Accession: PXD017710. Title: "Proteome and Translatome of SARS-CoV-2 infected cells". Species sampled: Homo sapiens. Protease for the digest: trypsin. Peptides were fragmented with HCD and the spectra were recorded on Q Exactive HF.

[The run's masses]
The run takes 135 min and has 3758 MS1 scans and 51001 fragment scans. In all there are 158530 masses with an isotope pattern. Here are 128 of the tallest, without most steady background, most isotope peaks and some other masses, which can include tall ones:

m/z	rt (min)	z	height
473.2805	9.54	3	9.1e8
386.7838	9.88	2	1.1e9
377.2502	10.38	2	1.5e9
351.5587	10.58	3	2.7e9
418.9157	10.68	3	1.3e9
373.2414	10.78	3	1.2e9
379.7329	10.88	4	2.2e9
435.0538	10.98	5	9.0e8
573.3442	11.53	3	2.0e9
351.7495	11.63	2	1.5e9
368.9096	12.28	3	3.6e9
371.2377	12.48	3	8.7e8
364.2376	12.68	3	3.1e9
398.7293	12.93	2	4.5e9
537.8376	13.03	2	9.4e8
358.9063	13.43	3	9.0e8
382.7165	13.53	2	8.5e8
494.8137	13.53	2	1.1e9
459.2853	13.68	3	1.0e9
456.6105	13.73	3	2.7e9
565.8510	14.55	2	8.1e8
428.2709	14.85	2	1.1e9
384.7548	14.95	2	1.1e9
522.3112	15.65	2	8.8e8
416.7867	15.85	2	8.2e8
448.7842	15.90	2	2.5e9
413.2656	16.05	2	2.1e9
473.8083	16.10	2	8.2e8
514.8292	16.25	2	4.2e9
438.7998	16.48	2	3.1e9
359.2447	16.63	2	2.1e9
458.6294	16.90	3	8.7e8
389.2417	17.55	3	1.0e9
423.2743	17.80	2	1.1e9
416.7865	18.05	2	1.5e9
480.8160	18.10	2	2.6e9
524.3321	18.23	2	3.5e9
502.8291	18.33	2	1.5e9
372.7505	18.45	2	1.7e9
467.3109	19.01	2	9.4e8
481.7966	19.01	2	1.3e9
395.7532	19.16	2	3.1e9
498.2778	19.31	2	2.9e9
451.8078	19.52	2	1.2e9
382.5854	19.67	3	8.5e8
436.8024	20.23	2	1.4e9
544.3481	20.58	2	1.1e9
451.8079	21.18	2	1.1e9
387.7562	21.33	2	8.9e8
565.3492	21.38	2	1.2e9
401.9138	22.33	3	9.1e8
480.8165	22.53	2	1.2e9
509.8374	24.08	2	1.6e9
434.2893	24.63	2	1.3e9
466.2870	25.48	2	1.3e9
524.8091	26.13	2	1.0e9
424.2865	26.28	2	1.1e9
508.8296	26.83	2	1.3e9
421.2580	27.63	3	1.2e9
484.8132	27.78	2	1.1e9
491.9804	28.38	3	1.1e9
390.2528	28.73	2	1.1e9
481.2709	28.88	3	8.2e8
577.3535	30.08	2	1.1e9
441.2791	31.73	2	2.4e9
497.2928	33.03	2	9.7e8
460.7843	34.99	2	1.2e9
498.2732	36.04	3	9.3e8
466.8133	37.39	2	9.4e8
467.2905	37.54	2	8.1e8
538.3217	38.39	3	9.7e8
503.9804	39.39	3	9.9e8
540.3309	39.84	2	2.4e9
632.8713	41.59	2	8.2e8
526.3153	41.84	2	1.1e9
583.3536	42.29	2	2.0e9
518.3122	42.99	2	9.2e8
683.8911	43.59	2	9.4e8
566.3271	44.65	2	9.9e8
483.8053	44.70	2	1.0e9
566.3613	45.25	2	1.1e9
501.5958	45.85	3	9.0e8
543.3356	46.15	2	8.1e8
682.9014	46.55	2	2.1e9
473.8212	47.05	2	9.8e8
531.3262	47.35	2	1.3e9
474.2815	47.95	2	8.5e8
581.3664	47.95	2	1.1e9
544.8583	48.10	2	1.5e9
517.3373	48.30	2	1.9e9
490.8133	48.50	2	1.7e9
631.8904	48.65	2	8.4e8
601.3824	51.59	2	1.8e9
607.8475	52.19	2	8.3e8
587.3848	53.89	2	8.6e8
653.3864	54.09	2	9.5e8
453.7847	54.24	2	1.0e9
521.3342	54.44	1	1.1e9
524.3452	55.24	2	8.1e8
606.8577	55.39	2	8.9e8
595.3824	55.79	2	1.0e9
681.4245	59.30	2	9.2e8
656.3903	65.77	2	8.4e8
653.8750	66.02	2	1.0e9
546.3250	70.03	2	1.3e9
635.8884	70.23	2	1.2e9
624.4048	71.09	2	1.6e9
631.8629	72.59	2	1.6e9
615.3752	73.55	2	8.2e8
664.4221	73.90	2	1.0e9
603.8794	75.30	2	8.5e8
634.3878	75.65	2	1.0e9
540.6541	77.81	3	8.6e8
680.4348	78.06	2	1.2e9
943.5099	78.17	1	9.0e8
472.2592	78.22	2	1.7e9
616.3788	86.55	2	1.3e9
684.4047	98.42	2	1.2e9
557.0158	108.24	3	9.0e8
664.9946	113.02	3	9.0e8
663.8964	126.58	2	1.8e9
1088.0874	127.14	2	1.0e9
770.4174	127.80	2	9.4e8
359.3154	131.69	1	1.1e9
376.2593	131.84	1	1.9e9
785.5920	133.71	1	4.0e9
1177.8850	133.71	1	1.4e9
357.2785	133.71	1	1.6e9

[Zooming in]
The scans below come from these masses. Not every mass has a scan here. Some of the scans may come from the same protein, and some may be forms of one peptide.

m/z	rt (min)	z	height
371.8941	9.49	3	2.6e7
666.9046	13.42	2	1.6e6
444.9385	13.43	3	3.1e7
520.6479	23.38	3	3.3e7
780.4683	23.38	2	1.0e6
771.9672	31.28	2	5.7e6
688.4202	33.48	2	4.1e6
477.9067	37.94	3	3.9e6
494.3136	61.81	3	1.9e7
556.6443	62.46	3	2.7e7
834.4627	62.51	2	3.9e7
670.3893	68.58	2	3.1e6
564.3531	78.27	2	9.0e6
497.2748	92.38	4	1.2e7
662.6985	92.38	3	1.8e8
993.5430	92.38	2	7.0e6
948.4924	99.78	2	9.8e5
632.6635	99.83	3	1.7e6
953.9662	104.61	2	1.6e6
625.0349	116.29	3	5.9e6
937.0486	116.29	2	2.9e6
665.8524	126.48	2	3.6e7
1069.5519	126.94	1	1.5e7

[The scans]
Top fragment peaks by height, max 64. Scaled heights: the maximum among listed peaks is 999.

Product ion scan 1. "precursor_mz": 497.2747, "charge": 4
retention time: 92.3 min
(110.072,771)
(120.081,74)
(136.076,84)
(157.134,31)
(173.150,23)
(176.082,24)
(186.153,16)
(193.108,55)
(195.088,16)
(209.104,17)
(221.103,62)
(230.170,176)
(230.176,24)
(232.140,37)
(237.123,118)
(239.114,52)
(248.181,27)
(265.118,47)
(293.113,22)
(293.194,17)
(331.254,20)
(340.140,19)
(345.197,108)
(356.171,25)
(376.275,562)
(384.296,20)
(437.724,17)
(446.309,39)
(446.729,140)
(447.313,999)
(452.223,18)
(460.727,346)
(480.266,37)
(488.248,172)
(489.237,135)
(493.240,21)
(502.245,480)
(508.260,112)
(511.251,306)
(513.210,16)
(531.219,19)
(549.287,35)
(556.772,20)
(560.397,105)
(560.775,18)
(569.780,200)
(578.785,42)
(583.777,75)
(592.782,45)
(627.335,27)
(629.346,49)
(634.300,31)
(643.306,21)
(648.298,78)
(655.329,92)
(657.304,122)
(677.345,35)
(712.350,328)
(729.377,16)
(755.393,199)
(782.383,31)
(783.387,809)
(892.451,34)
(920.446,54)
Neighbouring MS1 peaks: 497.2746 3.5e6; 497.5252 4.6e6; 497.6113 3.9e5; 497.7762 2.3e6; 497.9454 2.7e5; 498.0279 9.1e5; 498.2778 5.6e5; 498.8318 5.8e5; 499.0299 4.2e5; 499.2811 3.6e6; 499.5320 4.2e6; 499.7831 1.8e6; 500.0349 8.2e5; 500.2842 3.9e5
Leading candidate: [+229.1629]-DYFGAHTYELLAK[+229.1629]
P(correct): 99%
Explained peaks: 110.072 [imm. H], 120.081 [imm. F], 136.076 [imm. Y], 209.104 [int(AH)], 221.103 [int(HT-18)], 230.170 [intact tag], 237.123 [int(TY-28)], 239.114 [int(HT)], 265.118 [int(TY)], 293.113 [int(YE)], 345.197 [b1], 376.275 [y1], 447.313 [y2], 460.727 [b6(2+)], 480.266 [a2], 502.245 [b7-18(2+)], 508.260 [b2], 511.251 [b7(2+)], 531.219 [int(HTYE)], 560.397 [y3], 583.777 [b8-18(2+)], 592.782 [b8(2+)], 627.335 [a3], 648.298 [b9-18(2+)], 655.329 [b3], 657.304 [b9(2+)], 712.350 [b4], 755.393 [a5], 783.387 [b5], 892.451 [a6], 920.446 [b6]

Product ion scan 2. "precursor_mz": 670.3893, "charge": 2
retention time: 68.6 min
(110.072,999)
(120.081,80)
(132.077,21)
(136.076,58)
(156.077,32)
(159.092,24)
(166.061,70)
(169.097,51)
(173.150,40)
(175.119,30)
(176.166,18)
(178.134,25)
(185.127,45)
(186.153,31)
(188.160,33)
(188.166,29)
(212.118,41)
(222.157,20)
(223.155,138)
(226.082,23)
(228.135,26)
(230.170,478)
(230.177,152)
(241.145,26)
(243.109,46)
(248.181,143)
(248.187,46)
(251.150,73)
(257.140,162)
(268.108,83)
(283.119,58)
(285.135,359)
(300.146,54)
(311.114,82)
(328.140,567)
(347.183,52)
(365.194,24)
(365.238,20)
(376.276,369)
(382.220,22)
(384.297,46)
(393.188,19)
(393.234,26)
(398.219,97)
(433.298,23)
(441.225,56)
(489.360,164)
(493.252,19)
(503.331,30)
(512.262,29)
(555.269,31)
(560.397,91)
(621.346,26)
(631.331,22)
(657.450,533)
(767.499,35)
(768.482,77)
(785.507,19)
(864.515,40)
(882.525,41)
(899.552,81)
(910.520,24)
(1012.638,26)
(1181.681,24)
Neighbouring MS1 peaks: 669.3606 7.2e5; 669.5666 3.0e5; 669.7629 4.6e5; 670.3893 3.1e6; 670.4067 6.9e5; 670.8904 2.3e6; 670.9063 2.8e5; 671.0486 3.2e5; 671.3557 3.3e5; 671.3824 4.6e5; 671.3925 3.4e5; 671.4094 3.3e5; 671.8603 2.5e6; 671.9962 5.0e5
Leading candidate: none found

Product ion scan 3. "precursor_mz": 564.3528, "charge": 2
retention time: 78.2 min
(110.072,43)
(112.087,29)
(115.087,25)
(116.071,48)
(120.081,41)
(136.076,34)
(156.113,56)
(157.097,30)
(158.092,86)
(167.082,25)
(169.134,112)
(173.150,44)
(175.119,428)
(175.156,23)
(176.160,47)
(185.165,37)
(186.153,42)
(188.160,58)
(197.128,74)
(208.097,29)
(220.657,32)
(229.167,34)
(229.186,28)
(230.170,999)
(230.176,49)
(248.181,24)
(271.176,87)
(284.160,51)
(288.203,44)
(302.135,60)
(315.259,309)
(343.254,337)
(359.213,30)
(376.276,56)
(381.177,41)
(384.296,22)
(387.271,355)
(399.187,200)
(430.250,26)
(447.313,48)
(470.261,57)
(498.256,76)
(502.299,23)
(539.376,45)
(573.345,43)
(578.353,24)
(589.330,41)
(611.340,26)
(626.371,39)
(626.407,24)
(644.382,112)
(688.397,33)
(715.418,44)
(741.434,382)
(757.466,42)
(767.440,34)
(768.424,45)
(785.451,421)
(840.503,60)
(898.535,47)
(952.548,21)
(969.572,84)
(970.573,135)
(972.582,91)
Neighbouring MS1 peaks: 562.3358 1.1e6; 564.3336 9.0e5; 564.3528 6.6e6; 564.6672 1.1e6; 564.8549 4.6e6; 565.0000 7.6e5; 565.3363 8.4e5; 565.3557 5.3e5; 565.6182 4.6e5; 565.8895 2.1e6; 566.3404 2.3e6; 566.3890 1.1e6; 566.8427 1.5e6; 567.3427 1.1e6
Leading candidate: [+229.1629]-LPVSDVLR
P(correct): 99%
Explained peaks: 112.087 [imm. R-17], 158.092 [y1-17], 169.134 [int(PV-28)], 175.119 [y1], 197.128 [int(PV)], 230.170 [intact tag], 271.176 [y2-17], 284.160 [int(PVS)], 288.203 [y2], 302.135 [int(VSD)], 315.259 [a1], 343.254 [b1], 387.271 [y3], 399.187 [int(PVSD)], 498.256 [int(PVSDV)], 502.299 [y4], 539.376 [b3], 589.330 [y5], 611.340 [int(PVSDVL)], 626.407 [b4], 688.397 [y6], 741.434 [b5], 767.440 [y7-18], 768.424 [y7-17], 785.451 [y7], 840.503 [b6]

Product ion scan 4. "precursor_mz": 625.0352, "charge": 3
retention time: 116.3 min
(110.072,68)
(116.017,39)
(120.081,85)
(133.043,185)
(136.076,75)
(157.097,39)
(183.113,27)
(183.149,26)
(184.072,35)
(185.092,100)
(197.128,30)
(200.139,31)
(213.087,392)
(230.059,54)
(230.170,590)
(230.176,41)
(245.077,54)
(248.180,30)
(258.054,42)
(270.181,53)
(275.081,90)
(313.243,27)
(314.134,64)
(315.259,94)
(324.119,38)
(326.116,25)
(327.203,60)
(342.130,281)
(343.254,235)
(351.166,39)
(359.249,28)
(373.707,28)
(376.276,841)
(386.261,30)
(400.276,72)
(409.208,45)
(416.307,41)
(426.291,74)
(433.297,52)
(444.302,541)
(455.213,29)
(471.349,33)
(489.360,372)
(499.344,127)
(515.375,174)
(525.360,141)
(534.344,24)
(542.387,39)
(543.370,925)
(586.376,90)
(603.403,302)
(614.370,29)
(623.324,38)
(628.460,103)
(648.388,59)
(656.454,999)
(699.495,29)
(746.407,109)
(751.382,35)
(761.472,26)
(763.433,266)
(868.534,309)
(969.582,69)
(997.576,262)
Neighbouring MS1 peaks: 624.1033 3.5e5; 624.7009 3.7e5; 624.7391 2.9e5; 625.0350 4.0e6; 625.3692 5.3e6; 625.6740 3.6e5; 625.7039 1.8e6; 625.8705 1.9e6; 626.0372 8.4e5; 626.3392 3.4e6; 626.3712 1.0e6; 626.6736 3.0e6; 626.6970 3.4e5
Leading candidate: [+229.1629]-LTVLPDEIC[+57.0215]NLK[+229.1629]
P(correct): 99%
Explained peaks: 133.043 [imm. C(cam)], 185.092 [int(PD-28)], 213.087 [int(PD)], 230.170 [intact tag], 245.077 [int(DE)], 275.081 [int(C[+57.0215]N)], 315.259 [a1], 324.119 [int(PDE-18)], 342.130 [int(PDE)], 343.254 [b1], 359.249 [y1-17], 373.707 [y4-17(2+)], 376.276 [y1], 416.307 [a2], 426.291 [b2-18], 444.302 [b2], 455.213 [int(LPDE)], 471.349 [y2-18], 489.360 [y2], 515.375 [a3], 525.360 [b3-18], 543.370 [b3], 586.376 [y3-17], 603.403 [y3], 628.460 [a4], 656.454 [b4], 746.407 [y4-17], 763.433 [y4], 868.534 [b6], 969.582 [a7], 997.576 [b7]

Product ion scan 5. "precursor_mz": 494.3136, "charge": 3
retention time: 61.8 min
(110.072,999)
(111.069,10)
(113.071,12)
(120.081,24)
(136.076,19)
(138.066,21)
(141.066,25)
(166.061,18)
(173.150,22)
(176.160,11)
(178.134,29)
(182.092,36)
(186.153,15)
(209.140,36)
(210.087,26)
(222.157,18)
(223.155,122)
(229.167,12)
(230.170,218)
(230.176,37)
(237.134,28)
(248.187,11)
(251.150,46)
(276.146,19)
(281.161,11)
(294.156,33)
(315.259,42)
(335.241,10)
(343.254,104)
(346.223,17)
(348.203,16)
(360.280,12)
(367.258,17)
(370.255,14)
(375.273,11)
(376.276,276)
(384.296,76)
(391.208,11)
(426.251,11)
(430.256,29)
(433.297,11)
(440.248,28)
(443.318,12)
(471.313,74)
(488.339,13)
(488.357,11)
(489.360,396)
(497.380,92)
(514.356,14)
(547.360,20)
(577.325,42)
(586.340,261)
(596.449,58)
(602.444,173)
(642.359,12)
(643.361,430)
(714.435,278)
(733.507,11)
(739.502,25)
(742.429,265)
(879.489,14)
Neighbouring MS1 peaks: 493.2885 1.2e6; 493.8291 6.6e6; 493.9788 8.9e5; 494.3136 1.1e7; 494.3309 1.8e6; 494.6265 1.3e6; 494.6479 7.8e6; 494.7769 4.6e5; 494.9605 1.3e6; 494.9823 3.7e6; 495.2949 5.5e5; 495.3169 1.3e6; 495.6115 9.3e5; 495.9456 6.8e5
Leading candidate: [+229.1629]-LQDGVHIIK[+229.1629]
P(correct): 99%
Explained peaks: 110.072 [imm. H], 209.140 [int(VH-28)], 223.155 [int(HI-28)], 230.170 [intact tag], 237.134 [int(VH)], 251.150 [int(HI)], 294.156 [int(GVH)], 315.259 [a1], 343.254 [b1], 370.255 [y4(2+)], 376.276 [y1], 440.248 [b6(2+)], 443.318 [a2], 471.313 [b2], 489.360 [y2], 586.340 [b3], 602.444 [y3], 643.361 [b4], 714.435 [a5], 739.502 [y4], 742.429 [b5], 879.489 [b6]

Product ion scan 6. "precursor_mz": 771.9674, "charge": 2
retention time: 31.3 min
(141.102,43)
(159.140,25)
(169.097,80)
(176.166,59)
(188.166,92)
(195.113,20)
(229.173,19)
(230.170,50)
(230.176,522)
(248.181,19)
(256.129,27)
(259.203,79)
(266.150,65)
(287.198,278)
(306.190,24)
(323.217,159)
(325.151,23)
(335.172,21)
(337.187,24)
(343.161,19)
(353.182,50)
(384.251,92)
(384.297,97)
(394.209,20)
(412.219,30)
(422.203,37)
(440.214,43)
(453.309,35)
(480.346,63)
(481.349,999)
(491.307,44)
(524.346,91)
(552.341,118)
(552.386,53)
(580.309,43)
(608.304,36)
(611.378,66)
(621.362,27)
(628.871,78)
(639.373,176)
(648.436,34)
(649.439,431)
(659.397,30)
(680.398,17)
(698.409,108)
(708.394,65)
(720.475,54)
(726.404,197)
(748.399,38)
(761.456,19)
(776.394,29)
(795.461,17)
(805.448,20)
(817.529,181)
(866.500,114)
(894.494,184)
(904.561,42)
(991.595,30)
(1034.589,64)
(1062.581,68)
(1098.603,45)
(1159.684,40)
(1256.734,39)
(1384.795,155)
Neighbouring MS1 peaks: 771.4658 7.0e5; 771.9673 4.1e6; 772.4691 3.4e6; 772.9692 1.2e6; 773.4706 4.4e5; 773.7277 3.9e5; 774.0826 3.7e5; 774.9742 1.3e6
Leading candidate: none found

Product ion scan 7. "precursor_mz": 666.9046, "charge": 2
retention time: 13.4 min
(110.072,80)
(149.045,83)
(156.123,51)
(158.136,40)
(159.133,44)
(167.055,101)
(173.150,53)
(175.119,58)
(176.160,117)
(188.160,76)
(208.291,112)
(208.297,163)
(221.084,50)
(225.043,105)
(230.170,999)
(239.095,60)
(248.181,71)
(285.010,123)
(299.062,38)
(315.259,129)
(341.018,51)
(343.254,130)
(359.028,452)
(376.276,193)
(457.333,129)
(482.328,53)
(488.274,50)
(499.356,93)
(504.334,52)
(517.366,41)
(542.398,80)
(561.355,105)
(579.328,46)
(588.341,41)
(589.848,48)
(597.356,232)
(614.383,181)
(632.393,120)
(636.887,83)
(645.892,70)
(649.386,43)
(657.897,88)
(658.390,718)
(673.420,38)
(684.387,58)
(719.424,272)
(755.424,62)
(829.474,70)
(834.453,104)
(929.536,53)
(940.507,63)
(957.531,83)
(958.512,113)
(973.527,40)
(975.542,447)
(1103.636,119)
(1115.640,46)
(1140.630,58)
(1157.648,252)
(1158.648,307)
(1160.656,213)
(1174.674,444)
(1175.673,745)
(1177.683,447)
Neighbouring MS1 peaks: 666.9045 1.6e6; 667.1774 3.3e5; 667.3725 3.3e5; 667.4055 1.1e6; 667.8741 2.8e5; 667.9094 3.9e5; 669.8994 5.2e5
Leading candidate: [+229.1629]-IRDSAGQK[+229.1629]
P(correct): 99%
Explained peaks: 230.170 [intact tag], 315.259 [a1], 343.254 [b1], 376.276 [y1], 482.328 [b2-17], 499.356 [b2], 504.334 [y2], 561.355 [y3], 597.356 [b3-17], 614.383 [b3], 632.393 [y4], 657.897 [p-18(2+)], 658.390 [p-17(2+)], 684.387 [b4-17], 719.424 [y5], 755.424 [b5-17], 829.474 [b6], 834.453 [y6], 929.536 [a7], 940.507 [b7-17], 957.531 [b7], 973.527 [y7-17]

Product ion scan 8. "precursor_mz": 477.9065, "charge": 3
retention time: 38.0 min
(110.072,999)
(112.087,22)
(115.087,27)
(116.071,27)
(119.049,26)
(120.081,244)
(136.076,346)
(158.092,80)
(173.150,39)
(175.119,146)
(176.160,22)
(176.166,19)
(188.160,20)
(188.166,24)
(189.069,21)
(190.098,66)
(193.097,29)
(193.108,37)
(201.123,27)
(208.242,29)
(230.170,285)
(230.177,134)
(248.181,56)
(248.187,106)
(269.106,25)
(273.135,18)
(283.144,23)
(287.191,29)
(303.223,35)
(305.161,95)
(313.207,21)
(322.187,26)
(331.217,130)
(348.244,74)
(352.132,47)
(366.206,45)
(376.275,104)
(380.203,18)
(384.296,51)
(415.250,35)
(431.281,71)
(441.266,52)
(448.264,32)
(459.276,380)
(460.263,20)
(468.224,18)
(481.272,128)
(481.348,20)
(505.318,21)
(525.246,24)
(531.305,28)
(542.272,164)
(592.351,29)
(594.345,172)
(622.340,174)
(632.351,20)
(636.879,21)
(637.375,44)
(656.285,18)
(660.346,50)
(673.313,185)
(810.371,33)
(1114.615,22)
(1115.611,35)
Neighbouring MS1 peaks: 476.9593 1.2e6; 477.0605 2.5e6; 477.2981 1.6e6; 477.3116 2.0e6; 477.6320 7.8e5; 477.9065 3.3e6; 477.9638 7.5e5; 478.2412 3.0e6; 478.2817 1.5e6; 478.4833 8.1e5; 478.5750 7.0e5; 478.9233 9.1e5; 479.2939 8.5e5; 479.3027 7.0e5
Leading candidate: [+229.1629]-TQYHMGYFR
P(correct): 99%
Explained peaks: 110.072 [imm. H], 112.087 [imm. R-17], 120.081 [imm. F], 136.076 [imm. Y], 158.092 [y1-17], 175.119 [y1], 189.069 [int(MG)], 230.170 [intact tag], 269.106 [int(HM)], 303.223 [a1], 305.161 [y2-17], 322.187 [y2], 331.217 [b1], 352.132 [int(MGY)], 380.203 [b4(2+)], 431.281 [a2], 441.266 [b2-18], 459.276 [b2], 468.224 [y3-17], 525.246 [y4-17], 542.272 [y4], 594.345 [a3], 622.340 [b3], 656.285 [y5-17], 673.313 [y5], 810.371 [y6]

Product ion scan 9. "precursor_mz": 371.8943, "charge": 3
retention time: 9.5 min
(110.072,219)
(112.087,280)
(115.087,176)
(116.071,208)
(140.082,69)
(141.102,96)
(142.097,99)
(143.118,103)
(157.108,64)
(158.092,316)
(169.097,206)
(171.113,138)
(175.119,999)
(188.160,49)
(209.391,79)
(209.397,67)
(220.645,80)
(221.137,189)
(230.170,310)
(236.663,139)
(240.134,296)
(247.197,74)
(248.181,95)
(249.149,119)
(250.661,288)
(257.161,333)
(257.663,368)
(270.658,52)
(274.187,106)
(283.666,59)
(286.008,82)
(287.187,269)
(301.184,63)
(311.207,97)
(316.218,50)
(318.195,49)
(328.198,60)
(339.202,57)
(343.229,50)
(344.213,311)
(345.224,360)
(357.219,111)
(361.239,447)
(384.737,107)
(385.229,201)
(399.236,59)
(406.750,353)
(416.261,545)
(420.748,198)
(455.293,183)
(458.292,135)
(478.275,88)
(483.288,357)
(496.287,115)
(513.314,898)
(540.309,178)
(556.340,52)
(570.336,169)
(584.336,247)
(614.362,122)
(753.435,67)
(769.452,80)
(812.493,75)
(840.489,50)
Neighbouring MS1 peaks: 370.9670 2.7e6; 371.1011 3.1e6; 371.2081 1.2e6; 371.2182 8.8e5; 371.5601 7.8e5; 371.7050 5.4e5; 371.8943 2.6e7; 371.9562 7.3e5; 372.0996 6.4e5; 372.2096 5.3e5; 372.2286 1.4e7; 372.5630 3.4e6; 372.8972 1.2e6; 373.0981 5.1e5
Leading candidate: [+229.1629]-NRTPAAVR
P(correct): 99%
Explained peaks: 112.087 [imm. R-17], 141.102 [int(PA-28)], 143.118 [int(AV-28)], 157.108 [y1-18], 158.092 [y1-17], 169.097 [int(PA)], 171.113 [int(AV)], 175.119 [y1], 230.170 [intact tag], 240.134 [int(PAA)], 250.661 [b2(2+)], 257.161 [y5(2+)], 274.187 [y2], 301.184 [b3(2+)], 316.218 [a1], 328.198 [y3-17], 339.202 [int(PAAV)], 344.213 [b1], 345.224 [y3], 385.229 [b5(2+)], 399.236 [y4-17], 416.261 [y4], 420.748 [b6(2+)], 483.288 [b2-17], 496.287 [y5-17], 513.314 [y5], 584.336 [b3-17], 614.362 [y6], 753.435 [y7-17], 769.452 [b5], 812.493 [a6], 840.489 [b6]

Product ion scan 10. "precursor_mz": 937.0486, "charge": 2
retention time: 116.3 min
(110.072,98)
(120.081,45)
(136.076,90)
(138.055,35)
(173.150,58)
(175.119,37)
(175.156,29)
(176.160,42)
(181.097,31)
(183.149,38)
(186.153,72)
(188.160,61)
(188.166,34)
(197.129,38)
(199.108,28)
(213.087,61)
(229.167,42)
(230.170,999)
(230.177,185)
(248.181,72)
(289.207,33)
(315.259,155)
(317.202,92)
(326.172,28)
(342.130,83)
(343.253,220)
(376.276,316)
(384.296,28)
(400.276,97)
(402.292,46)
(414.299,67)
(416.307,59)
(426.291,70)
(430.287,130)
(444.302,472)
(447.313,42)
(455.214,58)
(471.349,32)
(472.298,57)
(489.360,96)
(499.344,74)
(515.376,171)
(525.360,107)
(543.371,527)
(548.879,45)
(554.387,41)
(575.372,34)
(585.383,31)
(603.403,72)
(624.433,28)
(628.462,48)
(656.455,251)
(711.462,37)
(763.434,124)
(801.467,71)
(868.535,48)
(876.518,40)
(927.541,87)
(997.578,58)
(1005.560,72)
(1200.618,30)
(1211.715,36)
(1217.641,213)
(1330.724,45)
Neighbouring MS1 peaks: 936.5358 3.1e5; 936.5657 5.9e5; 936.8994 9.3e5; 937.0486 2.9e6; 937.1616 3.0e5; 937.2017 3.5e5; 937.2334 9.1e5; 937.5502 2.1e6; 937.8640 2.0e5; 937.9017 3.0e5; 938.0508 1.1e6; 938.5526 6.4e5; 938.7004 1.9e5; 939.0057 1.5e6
The same neutral mass as scan 4, at another charge and at about the same time. The peaks in common include scan 4's b3, b4, b6, b7, y1, y2, y3 and y4.
Leading candidate: [+229.1629]-LTVLPDEIC[+57.0215]NLK[+229.1629]
P(correct): 99%
Explained peaks: 213.087 [int(PD)], 230.170 [intact tag], 315.259 [a1], 326.172 [int(LPD)], 342.130 [int(PDE)], 343.253 [b1], 376.276 [y1], 416.307 [a2], 426.291 [b2-18], 444.302 [b2], 455.214 [int(LPDE)], 471.349 [y2-18], 489.360 [y2], 515.376 [a3], 525.360 [b3-18], 543.371 [b3], 603.403 [y3], 628.462 [a4], 656.455 [b4], 763.434 [y4], 868.535 [b6], 876.518 [y5], 997.578 [b7], 1005.560 [y6], 1200.618 [y8-17], 1217.641 [y8], 1330.724 [y9]

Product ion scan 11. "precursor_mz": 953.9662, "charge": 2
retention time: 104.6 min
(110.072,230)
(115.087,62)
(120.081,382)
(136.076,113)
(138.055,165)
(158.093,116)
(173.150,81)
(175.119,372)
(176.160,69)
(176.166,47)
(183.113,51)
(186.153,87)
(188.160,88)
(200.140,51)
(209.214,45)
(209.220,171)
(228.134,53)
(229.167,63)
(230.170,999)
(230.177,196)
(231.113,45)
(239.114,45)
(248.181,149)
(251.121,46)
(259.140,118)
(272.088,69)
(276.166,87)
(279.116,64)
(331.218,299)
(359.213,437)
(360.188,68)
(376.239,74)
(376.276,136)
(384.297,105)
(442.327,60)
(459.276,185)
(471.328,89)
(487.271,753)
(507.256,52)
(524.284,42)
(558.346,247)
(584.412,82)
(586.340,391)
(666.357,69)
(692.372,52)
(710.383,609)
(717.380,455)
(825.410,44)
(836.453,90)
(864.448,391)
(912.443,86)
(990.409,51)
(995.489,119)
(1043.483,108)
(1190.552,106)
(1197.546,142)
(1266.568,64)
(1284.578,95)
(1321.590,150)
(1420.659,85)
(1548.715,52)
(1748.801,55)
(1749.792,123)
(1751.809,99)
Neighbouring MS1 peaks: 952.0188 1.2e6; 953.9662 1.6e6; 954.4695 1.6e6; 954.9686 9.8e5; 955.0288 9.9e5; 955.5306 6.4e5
Leading candidate: [+229.1629]-EQVMFMSDSVFTTR
P(correct): 99%
Explained peaks: 120.081 [imm. F], 158.093 [y1-17], 175.119 [y1], 200.140 [int(QV-28)], 228.134 [int(QV)], 230.170 [intact tag], 251.121 [int(MF-28)], 259.140 [y2-17], 276.166 [y2], 279.116 [int(MF)], 331.218 [a1], 359.213 [b1], 360.188 [y3-17], 459.276 [a2], 487.271 [b2], 507.256 [y4-17], 524.284 [y4], 558.346 [a3], 586.340 [b3], 692.372 [y6-18], 710.383 [y6], 717.380 [b4], 825.410 [y7], 836.453 [a5], 864.448 [b5], 912.443 [y8], 995.489 [b6], 1043.483 [y9], 1190.552 [y10], 1197.546 [b8], 1266.568 [b9-18], 1284.578 [b9], 1321.590 [y11], 1420.659 [y12], 1548.715 [y13]

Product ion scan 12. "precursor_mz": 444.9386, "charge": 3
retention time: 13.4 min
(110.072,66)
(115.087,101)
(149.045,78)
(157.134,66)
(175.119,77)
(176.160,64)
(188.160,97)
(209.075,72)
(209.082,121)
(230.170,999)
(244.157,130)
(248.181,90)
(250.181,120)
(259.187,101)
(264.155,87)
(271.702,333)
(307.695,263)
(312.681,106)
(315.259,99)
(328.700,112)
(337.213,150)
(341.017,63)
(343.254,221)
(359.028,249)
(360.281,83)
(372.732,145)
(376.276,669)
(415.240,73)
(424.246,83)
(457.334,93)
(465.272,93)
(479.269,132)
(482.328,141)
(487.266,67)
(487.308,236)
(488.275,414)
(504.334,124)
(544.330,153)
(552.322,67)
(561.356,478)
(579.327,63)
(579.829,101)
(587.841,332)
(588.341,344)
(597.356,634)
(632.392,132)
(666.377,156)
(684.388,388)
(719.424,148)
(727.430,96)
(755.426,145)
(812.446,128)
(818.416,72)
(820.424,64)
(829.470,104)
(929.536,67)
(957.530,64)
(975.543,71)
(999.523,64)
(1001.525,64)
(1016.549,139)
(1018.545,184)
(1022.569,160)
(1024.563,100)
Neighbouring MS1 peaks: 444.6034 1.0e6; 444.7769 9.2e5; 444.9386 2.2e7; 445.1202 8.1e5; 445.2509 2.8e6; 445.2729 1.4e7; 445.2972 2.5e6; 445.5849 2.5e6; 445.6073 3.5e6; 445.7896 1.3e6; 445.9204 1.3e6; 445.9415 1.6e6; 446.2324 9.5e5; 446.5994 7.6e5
The same neutral mass as scan 7, in a different charge state and at about the same time. The peaks in common include that scan's b1, b6, b7, y1, y2, y3, y4 and y5.
Leading candidate: [+229.1629]-IRDSAGQK[+229.1629]
P(correct): 99%
Explained peaks: 230.170 [intact tag], 244.157 [y2-17(2+)], 250.181 [b2(2+)], 307.695 [b3(2+)], 315.259 [a1], 343.254 [b1], 376.276 [y1], 415.240 [b6(2+)], 479.269 [b7(2+)], 482.328 [b2-17], 487.266 [y7-17(2+)], 487.308 [y2-17], 504.334 [y2], 544.330 [y3-17], 561.356 [y3], 597.356 [b3-17], 632.392 [y4], 684.388 [b4-17], 719.424 [y5], 755.426 [b5-17], 812.446 [b6-17], 829.470 [b6], 929.536 [a7], 957.530 [b7]

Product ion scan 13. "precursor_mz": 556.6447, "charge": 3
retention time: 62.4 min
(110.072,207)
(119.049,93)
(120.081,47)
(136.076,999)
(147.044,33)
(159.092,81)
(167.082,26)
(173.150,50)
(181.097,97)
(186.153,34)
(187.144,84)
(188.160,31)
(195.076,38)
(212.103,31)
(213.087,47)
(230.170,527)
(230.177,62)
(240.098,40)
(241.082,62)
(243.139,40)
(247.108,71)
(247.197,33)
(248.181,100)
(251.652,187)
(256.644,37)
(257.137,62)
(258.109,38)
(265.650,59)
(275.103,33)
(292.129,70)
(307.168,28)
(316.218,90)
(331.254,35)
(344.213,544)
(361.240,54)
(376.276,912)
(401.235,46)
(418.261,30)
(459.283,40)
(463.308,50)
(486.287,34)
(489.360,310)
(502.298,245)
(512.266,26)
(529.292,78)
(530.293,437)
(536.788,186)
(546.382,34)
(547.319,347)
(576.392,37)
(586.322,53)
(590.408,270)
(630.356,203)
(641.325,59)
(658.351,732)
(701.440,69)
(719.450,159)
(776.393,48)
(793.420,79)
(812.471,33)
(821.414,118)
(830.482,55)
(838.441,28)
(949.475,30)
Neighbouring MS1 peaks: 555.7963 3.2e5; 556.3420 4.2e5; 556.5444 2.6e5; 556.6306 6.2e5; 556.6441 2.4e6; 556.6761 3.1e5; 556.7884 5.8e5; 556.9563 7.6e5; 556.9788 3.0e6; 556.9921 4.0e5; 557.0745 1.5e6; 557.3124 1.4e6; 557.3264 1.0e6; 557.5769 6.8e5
Leading candidate: [+229.1629]-NWQYQETIK[+229.1629]
P(correct): 99%
Explained peaks: 136.076 [imm. Y], 159.092 [imm. W], 230.170 [intact tag], 240.098 [int(QE-18)], 258.109 [int(QE)], 292.129 [int(QY)], 316.218 [a1], 344.213 [b1], 376.276 [y1], 489.360 [y2], 502.298 [a2], 530.293 [b2], 590.408 [y3], 630.356 [a3], 641.325 [b3-17], 658.351 [b3], 701.440 [y4-18], 719.450 [y4], 793.420 [a4], 821.414 [b4], 830.482 [y5-17], 949.475 [b5]

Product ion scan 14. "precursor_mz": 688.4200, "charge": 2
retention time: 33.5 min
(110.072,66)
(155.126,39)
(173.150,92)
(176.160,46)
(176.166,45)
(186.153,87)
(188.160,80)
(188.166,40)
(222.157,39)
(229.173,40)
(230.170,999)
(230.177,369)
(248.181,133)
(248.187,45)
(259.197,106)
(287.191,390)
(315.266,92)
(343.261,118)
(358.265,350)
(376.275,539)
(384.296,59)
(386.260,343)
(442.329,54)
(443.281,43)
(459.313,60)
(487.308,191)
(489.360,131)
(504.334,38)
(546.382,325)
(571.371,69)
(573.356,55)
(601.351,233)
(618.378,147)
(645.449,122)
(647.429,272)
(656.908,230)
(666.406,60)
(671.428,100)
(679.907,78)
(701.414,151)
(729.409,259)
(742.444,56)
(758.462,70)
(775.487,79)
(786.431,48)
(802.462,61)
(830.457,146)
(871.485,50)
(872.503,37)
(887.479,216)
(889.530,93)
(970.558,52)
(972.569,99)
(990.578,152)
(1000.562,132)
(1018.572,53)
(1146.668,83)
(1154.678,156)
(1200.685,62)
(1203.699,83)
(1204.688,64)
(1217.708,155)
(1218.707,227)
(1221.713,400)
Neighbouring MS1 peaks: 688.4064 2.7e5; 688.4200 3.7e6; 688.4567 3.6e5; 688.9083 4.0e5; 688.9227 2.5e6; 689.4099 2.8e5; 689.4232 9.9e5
Leading candidate: [+229.1629]-GVTNQTGLK[+229.1629]
P(correct): 99%
Explained peaks: 230.170 [intact tag], 259.197 [a1], 287.191 [b1], 358.265 [a2], 376.275 [y1], 386.260 [b2], 459.313 [a3], 487.308 [b3], 489.360 [y2], 546.382 [y3], 573.356 [a4], 601.351 [b4], 647.429 [y4], 679.907 [p-17(2+)], 701.414 [a5], 729.409 [b5], 758.462 [y5-17], 775.487 [y5], 802.462 [a6], 830.457 [b6], 872.503 [y6-17], 887.479 [b7], 889.530 [y6], 972.569 [y7-18], 990.578 [y7], 1000.562 [b8]

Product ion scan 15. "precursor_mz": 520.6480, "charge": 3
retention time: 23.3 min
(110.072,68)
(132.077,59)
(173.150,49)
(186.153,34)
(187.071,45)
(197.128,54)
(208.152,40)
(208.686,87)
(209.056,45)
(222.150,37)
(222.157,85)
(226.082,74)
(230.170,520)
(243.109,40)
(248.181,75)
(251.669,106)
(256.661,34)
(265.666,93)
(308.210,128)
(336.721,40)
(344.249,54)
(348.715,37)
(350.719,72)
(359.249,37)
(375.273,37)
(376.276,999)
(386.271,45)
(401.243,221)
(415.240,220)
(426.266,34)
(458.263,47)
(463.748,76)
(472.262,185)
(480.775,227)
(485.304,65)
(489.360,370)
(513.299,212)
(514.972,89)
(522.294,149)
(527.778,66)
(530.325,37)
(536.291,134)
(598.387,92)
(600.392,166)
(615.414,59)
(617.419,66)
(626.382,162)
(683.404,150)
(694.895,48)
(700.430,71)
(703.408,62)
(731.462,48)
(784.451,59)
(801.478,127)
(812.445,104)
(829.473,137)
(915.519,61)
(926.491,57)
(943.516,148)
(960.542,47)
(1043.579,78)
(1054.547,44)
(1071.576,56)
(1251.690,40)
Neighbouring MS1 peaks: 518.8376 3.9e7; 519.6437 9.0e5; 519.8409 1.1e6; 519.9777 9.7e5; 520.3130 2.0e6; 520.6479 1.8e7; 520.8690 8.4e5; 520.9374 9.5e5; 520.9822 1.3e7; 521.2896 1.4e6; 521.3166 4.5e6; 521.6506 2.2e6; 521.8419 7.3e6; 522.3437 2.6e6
Leading candidate: [+229.1629]-RGSIGENQIK[+229.1629]
P(correct): 99%
Explained peaks: 187.071 [int(GE)], 222.150 [b2(2+)], 230.170 [intact tag], 243.109 [int(NQ)], 256.661 [b3-18(2+)], 265.666 [b3(2+)], 350.719 [b5(2+)], 359.249 [y1-17], 376.276 [y1], 386.271 [b1], 415.240 [b6(2+)], 426.266 [b2-17], 463.748 [b7-17(2+)], 472.262 [b7(2+)], 489.360 [y2], 513.299 [b3-17], 514.972 [p-17(3+)], 527.778 [b8-17(2+)], 530.325 [b3], 536.291 [b8(2+)], 600.392 [y3-17], 617.419 [y3], 626.382 [b4-17], 683.404 [b5-17], 700.430 [b5], 731.462 [y4], 801.478 [a6], 812.445 [b6-17], 829.473 [b6], 915.519 [a7], 926.491 [b7-17], 943.516 [b7], 1043.579 [a8], 1054.547 [b8-17], 1071.576 [b8]

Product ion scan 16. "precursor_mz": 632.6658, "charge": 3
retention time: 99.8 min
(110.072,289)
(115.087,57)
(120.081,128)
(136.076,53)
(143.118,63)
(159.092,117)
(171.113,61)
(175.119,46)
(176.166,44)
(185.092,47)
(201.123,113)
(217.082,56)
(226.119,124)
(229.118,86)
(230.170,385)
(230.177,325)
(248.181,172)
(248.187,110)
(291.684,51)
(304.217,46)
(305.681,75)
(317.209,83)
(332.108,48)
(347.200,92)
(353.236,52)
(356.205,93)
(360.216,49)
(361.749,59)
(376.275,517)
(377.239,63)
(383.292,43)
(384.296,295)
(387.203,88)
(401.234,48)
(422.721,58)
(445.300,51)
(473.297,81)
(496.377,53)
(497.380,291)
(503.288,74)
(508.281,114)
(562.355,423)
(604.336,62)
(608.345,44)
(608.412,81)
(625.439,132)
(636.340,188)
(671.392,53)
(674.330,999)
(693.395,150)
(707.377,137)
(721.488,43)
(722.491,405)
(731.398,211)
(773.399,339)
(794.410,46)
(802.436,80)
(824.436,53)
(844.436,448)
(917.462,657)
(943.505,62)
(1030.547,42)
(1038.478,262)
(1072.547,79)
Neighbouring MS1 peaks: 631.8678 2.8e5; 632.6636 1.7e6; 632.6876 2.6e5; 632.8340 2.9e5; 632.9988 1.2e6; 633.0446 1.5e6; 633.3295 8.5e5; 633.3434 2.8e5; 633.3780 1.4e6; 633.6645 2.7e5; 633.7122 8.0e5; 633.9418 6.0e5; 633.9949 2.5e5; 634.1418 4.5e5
Leading candidate: [+229.1629]-GNTGDVAVEMMWK[+229.1629]
P(correct): 99%
Explained peaks: 159.092 [imm. W], 230.170 [intact tag], 347.200 [y3(2+)], 376.275 [y1], 401.234 [b2], 562.355 [y2], 674.330 [b5], 693.395 [y3], 773.399 [b6], 824.436 [y4], 844.436 [b7], 943.505 [b8], 1072.547 [b9]

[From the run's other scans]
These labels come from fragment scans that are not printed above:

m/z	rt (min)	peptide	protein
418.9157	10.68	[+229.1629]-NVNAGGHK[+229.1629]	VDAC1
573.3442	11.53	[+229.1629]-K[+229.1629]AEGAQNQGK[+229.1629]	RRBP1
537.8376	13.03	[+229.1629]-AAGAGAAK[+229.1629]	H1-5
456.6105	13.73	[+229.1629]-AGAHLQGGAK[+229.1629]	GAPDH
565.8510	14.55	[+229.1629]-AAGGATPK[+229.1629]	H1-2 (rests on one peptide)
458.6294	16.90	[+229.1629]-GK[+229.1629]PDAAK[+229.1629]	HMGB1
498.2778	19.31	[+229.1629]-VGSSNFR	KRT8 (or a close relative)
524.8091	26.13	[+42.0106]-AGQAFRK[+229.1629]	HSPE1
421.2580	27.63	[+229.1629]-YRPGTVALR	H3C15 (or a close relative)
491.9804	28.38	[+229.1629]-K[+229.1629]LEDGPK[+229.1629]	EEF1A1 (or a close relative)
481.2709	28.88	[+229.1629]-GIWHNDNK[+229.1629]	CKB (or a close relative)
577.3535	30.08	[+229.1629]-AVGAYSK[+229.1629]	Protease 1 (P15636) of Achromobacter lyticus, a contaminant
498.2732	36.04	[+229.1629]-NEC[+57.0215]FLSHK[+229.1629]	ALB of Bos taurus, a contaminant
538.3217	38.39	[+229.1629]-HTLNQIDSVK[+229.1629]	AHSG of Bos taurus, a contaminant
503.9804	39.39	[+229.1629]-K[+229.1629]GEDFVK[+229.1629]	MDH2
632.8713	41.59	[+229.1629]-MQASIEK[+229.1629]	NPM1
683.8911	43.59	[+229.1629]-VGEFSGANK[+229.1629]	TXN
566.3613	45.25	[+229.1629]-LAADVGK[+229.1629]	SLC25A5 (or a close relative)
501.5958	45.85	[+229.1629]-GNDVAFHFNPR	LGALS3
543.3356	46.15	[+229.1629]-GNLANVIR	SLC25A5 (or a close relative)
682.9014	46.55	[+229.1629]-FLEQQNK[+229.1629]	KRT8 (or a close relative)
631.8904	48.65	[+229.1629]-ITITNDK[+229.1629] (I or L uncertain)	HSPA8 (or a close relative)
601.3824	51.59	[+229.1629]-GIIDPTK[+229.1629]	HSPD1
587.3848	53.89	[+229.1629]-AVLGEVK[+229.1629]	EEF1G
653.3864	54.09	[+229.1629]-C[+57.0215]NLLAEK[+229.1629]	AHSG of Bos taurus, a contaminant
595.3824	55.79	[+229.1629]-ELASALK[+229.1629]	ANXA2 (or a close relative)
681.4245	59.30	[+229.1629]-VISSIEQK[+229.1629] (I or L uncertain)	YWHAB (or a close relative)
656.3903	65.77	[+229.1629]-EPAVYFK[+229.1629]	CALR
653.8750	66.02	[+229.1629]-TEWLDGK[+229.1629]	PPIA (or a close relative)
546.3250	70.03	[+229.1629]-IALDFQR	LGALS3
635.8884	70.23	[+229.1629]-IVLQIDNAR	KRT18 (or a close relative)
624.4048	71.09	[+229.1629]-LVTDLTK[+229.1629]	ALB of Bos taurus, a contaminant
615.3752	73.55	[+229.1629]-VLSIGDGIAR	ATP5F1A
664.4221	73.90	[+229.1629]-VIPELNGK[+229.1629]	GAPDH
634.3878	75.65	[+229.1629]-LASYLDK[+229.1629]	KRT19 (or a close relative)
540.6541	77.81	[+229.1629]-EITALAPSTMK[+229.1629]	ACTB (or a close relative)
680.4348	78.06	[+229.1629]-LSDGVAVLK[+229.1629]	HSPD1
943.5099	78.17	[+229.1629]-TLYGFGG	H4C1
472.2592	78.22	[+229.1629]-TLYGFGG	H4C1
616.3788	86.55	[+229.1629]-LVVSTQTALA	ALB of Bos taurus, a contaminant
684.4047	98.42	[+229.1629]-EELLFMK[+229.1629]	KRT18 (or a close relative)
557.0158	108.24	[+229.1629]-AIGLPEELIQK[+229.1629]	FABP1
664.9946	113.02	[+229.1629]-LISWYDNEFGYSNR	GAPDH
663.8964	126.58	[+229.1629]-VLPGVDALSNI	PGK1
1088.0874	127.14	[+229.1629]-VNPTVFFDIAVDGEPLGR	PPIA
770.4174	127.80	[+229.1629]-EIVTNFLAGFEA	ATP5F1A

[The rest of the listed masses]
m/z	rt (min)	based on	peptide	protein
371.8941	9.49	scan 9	[+229.1629]-NRTPAAVR	ANP32B
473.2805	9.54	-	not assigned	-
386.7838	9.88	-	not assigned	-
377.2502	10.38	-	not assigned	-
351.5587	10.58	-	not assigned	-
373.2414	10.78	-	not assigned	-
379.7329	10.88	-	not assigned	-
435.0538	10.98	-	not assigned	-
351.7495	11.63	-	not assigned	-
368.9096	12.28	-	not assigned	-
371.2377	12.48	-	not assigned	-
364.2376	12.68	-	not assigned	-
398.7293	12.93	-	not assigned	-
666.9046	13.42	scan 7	[+229.1629]-IRDSAGQK[+229.1629]	PGD
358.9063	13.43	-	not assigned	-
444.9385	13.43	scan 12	[+229.1629]-IRDSAGQK[+229.1629]	PGD
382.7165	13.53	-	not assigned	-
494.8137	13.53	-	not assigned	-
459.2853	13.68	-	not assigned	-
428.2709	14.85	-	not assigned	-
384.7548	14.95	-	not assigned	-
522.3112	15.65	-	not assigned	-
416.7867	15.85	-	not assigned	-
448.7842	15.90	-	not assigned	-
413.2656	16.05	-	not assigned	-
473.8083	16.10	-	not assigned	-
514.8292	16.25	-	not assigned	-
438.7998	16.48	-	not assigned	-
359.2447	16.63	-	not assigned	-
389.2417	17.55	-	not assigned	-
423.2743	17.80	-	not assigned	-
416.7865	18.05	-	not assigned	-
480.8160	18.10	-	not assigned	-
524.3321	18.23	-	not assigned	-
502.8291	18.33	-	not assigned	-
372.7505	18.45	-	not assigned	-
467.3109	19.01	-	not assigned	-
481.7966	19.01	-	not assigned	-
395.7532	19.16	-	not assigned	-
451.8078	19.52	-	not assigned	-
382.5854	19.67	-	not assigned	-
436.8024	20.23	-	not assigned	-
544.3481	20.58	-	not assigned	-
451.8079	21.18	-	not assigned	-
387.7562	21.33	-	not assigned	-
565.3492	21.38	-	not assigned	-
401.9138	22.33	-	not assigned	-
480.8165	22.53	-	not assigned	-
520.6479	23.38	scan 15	[+229.1629]-RGSIGENQIK[+229.1629]	a variant or close relative of CALD1
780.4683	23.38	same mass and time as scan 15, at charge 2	[+229.1629]-RGSIGENQIK[+229.1629]	a variant or close relative of CALD1
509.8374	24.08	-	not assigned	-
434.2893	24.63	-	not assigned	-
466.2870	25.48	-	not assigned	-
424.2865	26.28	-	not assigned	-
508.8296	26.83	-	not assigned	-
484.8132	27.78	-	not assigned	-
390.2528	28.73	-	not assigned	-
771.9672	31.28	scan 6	not assigned	-
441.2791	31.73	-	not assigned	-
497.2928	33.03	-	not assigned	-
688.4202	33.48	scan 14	[+229.1629]-GVTNQTGLK[+229.1629]	UTP11
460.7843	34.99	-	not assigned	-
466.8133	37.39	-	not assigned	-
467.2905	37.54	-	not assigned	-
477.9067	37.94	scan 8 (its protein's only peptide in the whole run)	[+229.1629]-TQYHMGYFR	HPF1 (rests on one peptide)
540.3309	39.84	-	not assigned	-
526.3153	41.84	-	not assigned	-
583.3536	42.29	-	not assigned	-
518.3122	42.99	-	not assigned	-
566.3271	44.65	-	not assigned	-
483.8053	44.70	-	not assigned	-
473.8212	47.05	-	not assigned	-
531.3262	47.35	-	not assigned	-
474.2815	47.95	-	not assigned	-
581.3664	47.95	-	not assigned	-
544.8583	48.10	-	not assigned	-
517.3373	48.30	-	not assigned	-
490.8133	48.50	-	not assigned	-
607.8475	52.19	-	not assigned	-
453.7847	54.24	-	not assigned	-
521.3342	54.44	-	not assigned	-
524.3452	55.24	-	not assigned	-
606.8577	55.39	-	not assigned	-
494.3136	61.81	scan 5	[+229.1629]-LQDGVHIIK[+229.1629]	UTP11
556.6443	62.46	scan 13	[+229.1629]-NWQYQETIK[+229.1629]	PSMD6
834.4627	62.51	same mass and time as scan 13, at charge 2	[+229.1629]-NWQYQETIK[+229.1629]	PSMD6
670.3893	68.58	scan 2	not assigned	-
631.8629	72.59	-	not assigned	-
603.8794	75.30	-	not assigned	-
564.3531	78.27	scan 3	[+229.1629]-LPVSDVLR	LPCAT2
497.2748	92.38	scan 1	[+229.1629]-DYFGAHTYELLAK[+229.1629]	PGD
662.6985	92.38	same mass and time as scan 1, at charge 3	[+229.1629]-DYFGAHTYELLAK[+229.1629]	PGD
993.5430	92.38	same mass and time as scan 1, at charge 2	[+229.1629]-DYFGAHTYELLAK[+229.1629]	PGD
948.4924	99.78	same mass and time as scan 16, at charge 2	[+229.1629]-GNTGDVAVEMMWK[+229.1629]	MACC1
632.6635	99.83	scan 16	[+229.1629]-GNTGDVAVEMMWK[+229.1629]	MACC1
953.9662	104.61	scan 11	[+229.1629]-EQVMFMSDSVFTTR	MACC1
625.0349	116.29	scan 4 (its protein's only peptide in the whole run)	[+229.1629]-LTVLPDEIC[+57.0215]NLK[+229.1629]	LRRC57 (rests on one peptide)
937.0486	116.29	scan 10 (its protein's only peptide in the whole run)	[+229.1629]-LTVLPDEIC[+57.0215]NLK[+229.1629]	LRRC57 (rests on one peptide)
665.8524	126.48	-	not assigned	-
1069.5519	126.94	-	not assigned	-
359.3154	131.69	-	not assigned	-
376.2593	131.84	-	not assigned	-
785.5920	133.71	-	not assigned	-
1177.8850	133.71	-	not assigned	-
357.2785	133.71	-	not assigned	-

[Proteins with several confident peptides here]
- Scans 1, 7 and 12: 2 peptides of 6-phosphogluconate dehydrogenase, decarboxylating (PGD, P52209). These scans cover residues 254-261 and 448-460 of its 483 residues.
- Scans 5 and 14: 2 peptides of Probable U3 small nucleolar RNA-associated protein 11 (UTP11, Q9Y3A2). These scans cover residues 75-83 and 181-189 of its 253 residues.
- Scans 11 and 16: 2 peptides of Metastasis-associated in colon cancer protein 1 (MACC1, Q6ZN28). These scans cover residues 620-633 and 774-786 of its 852 residues.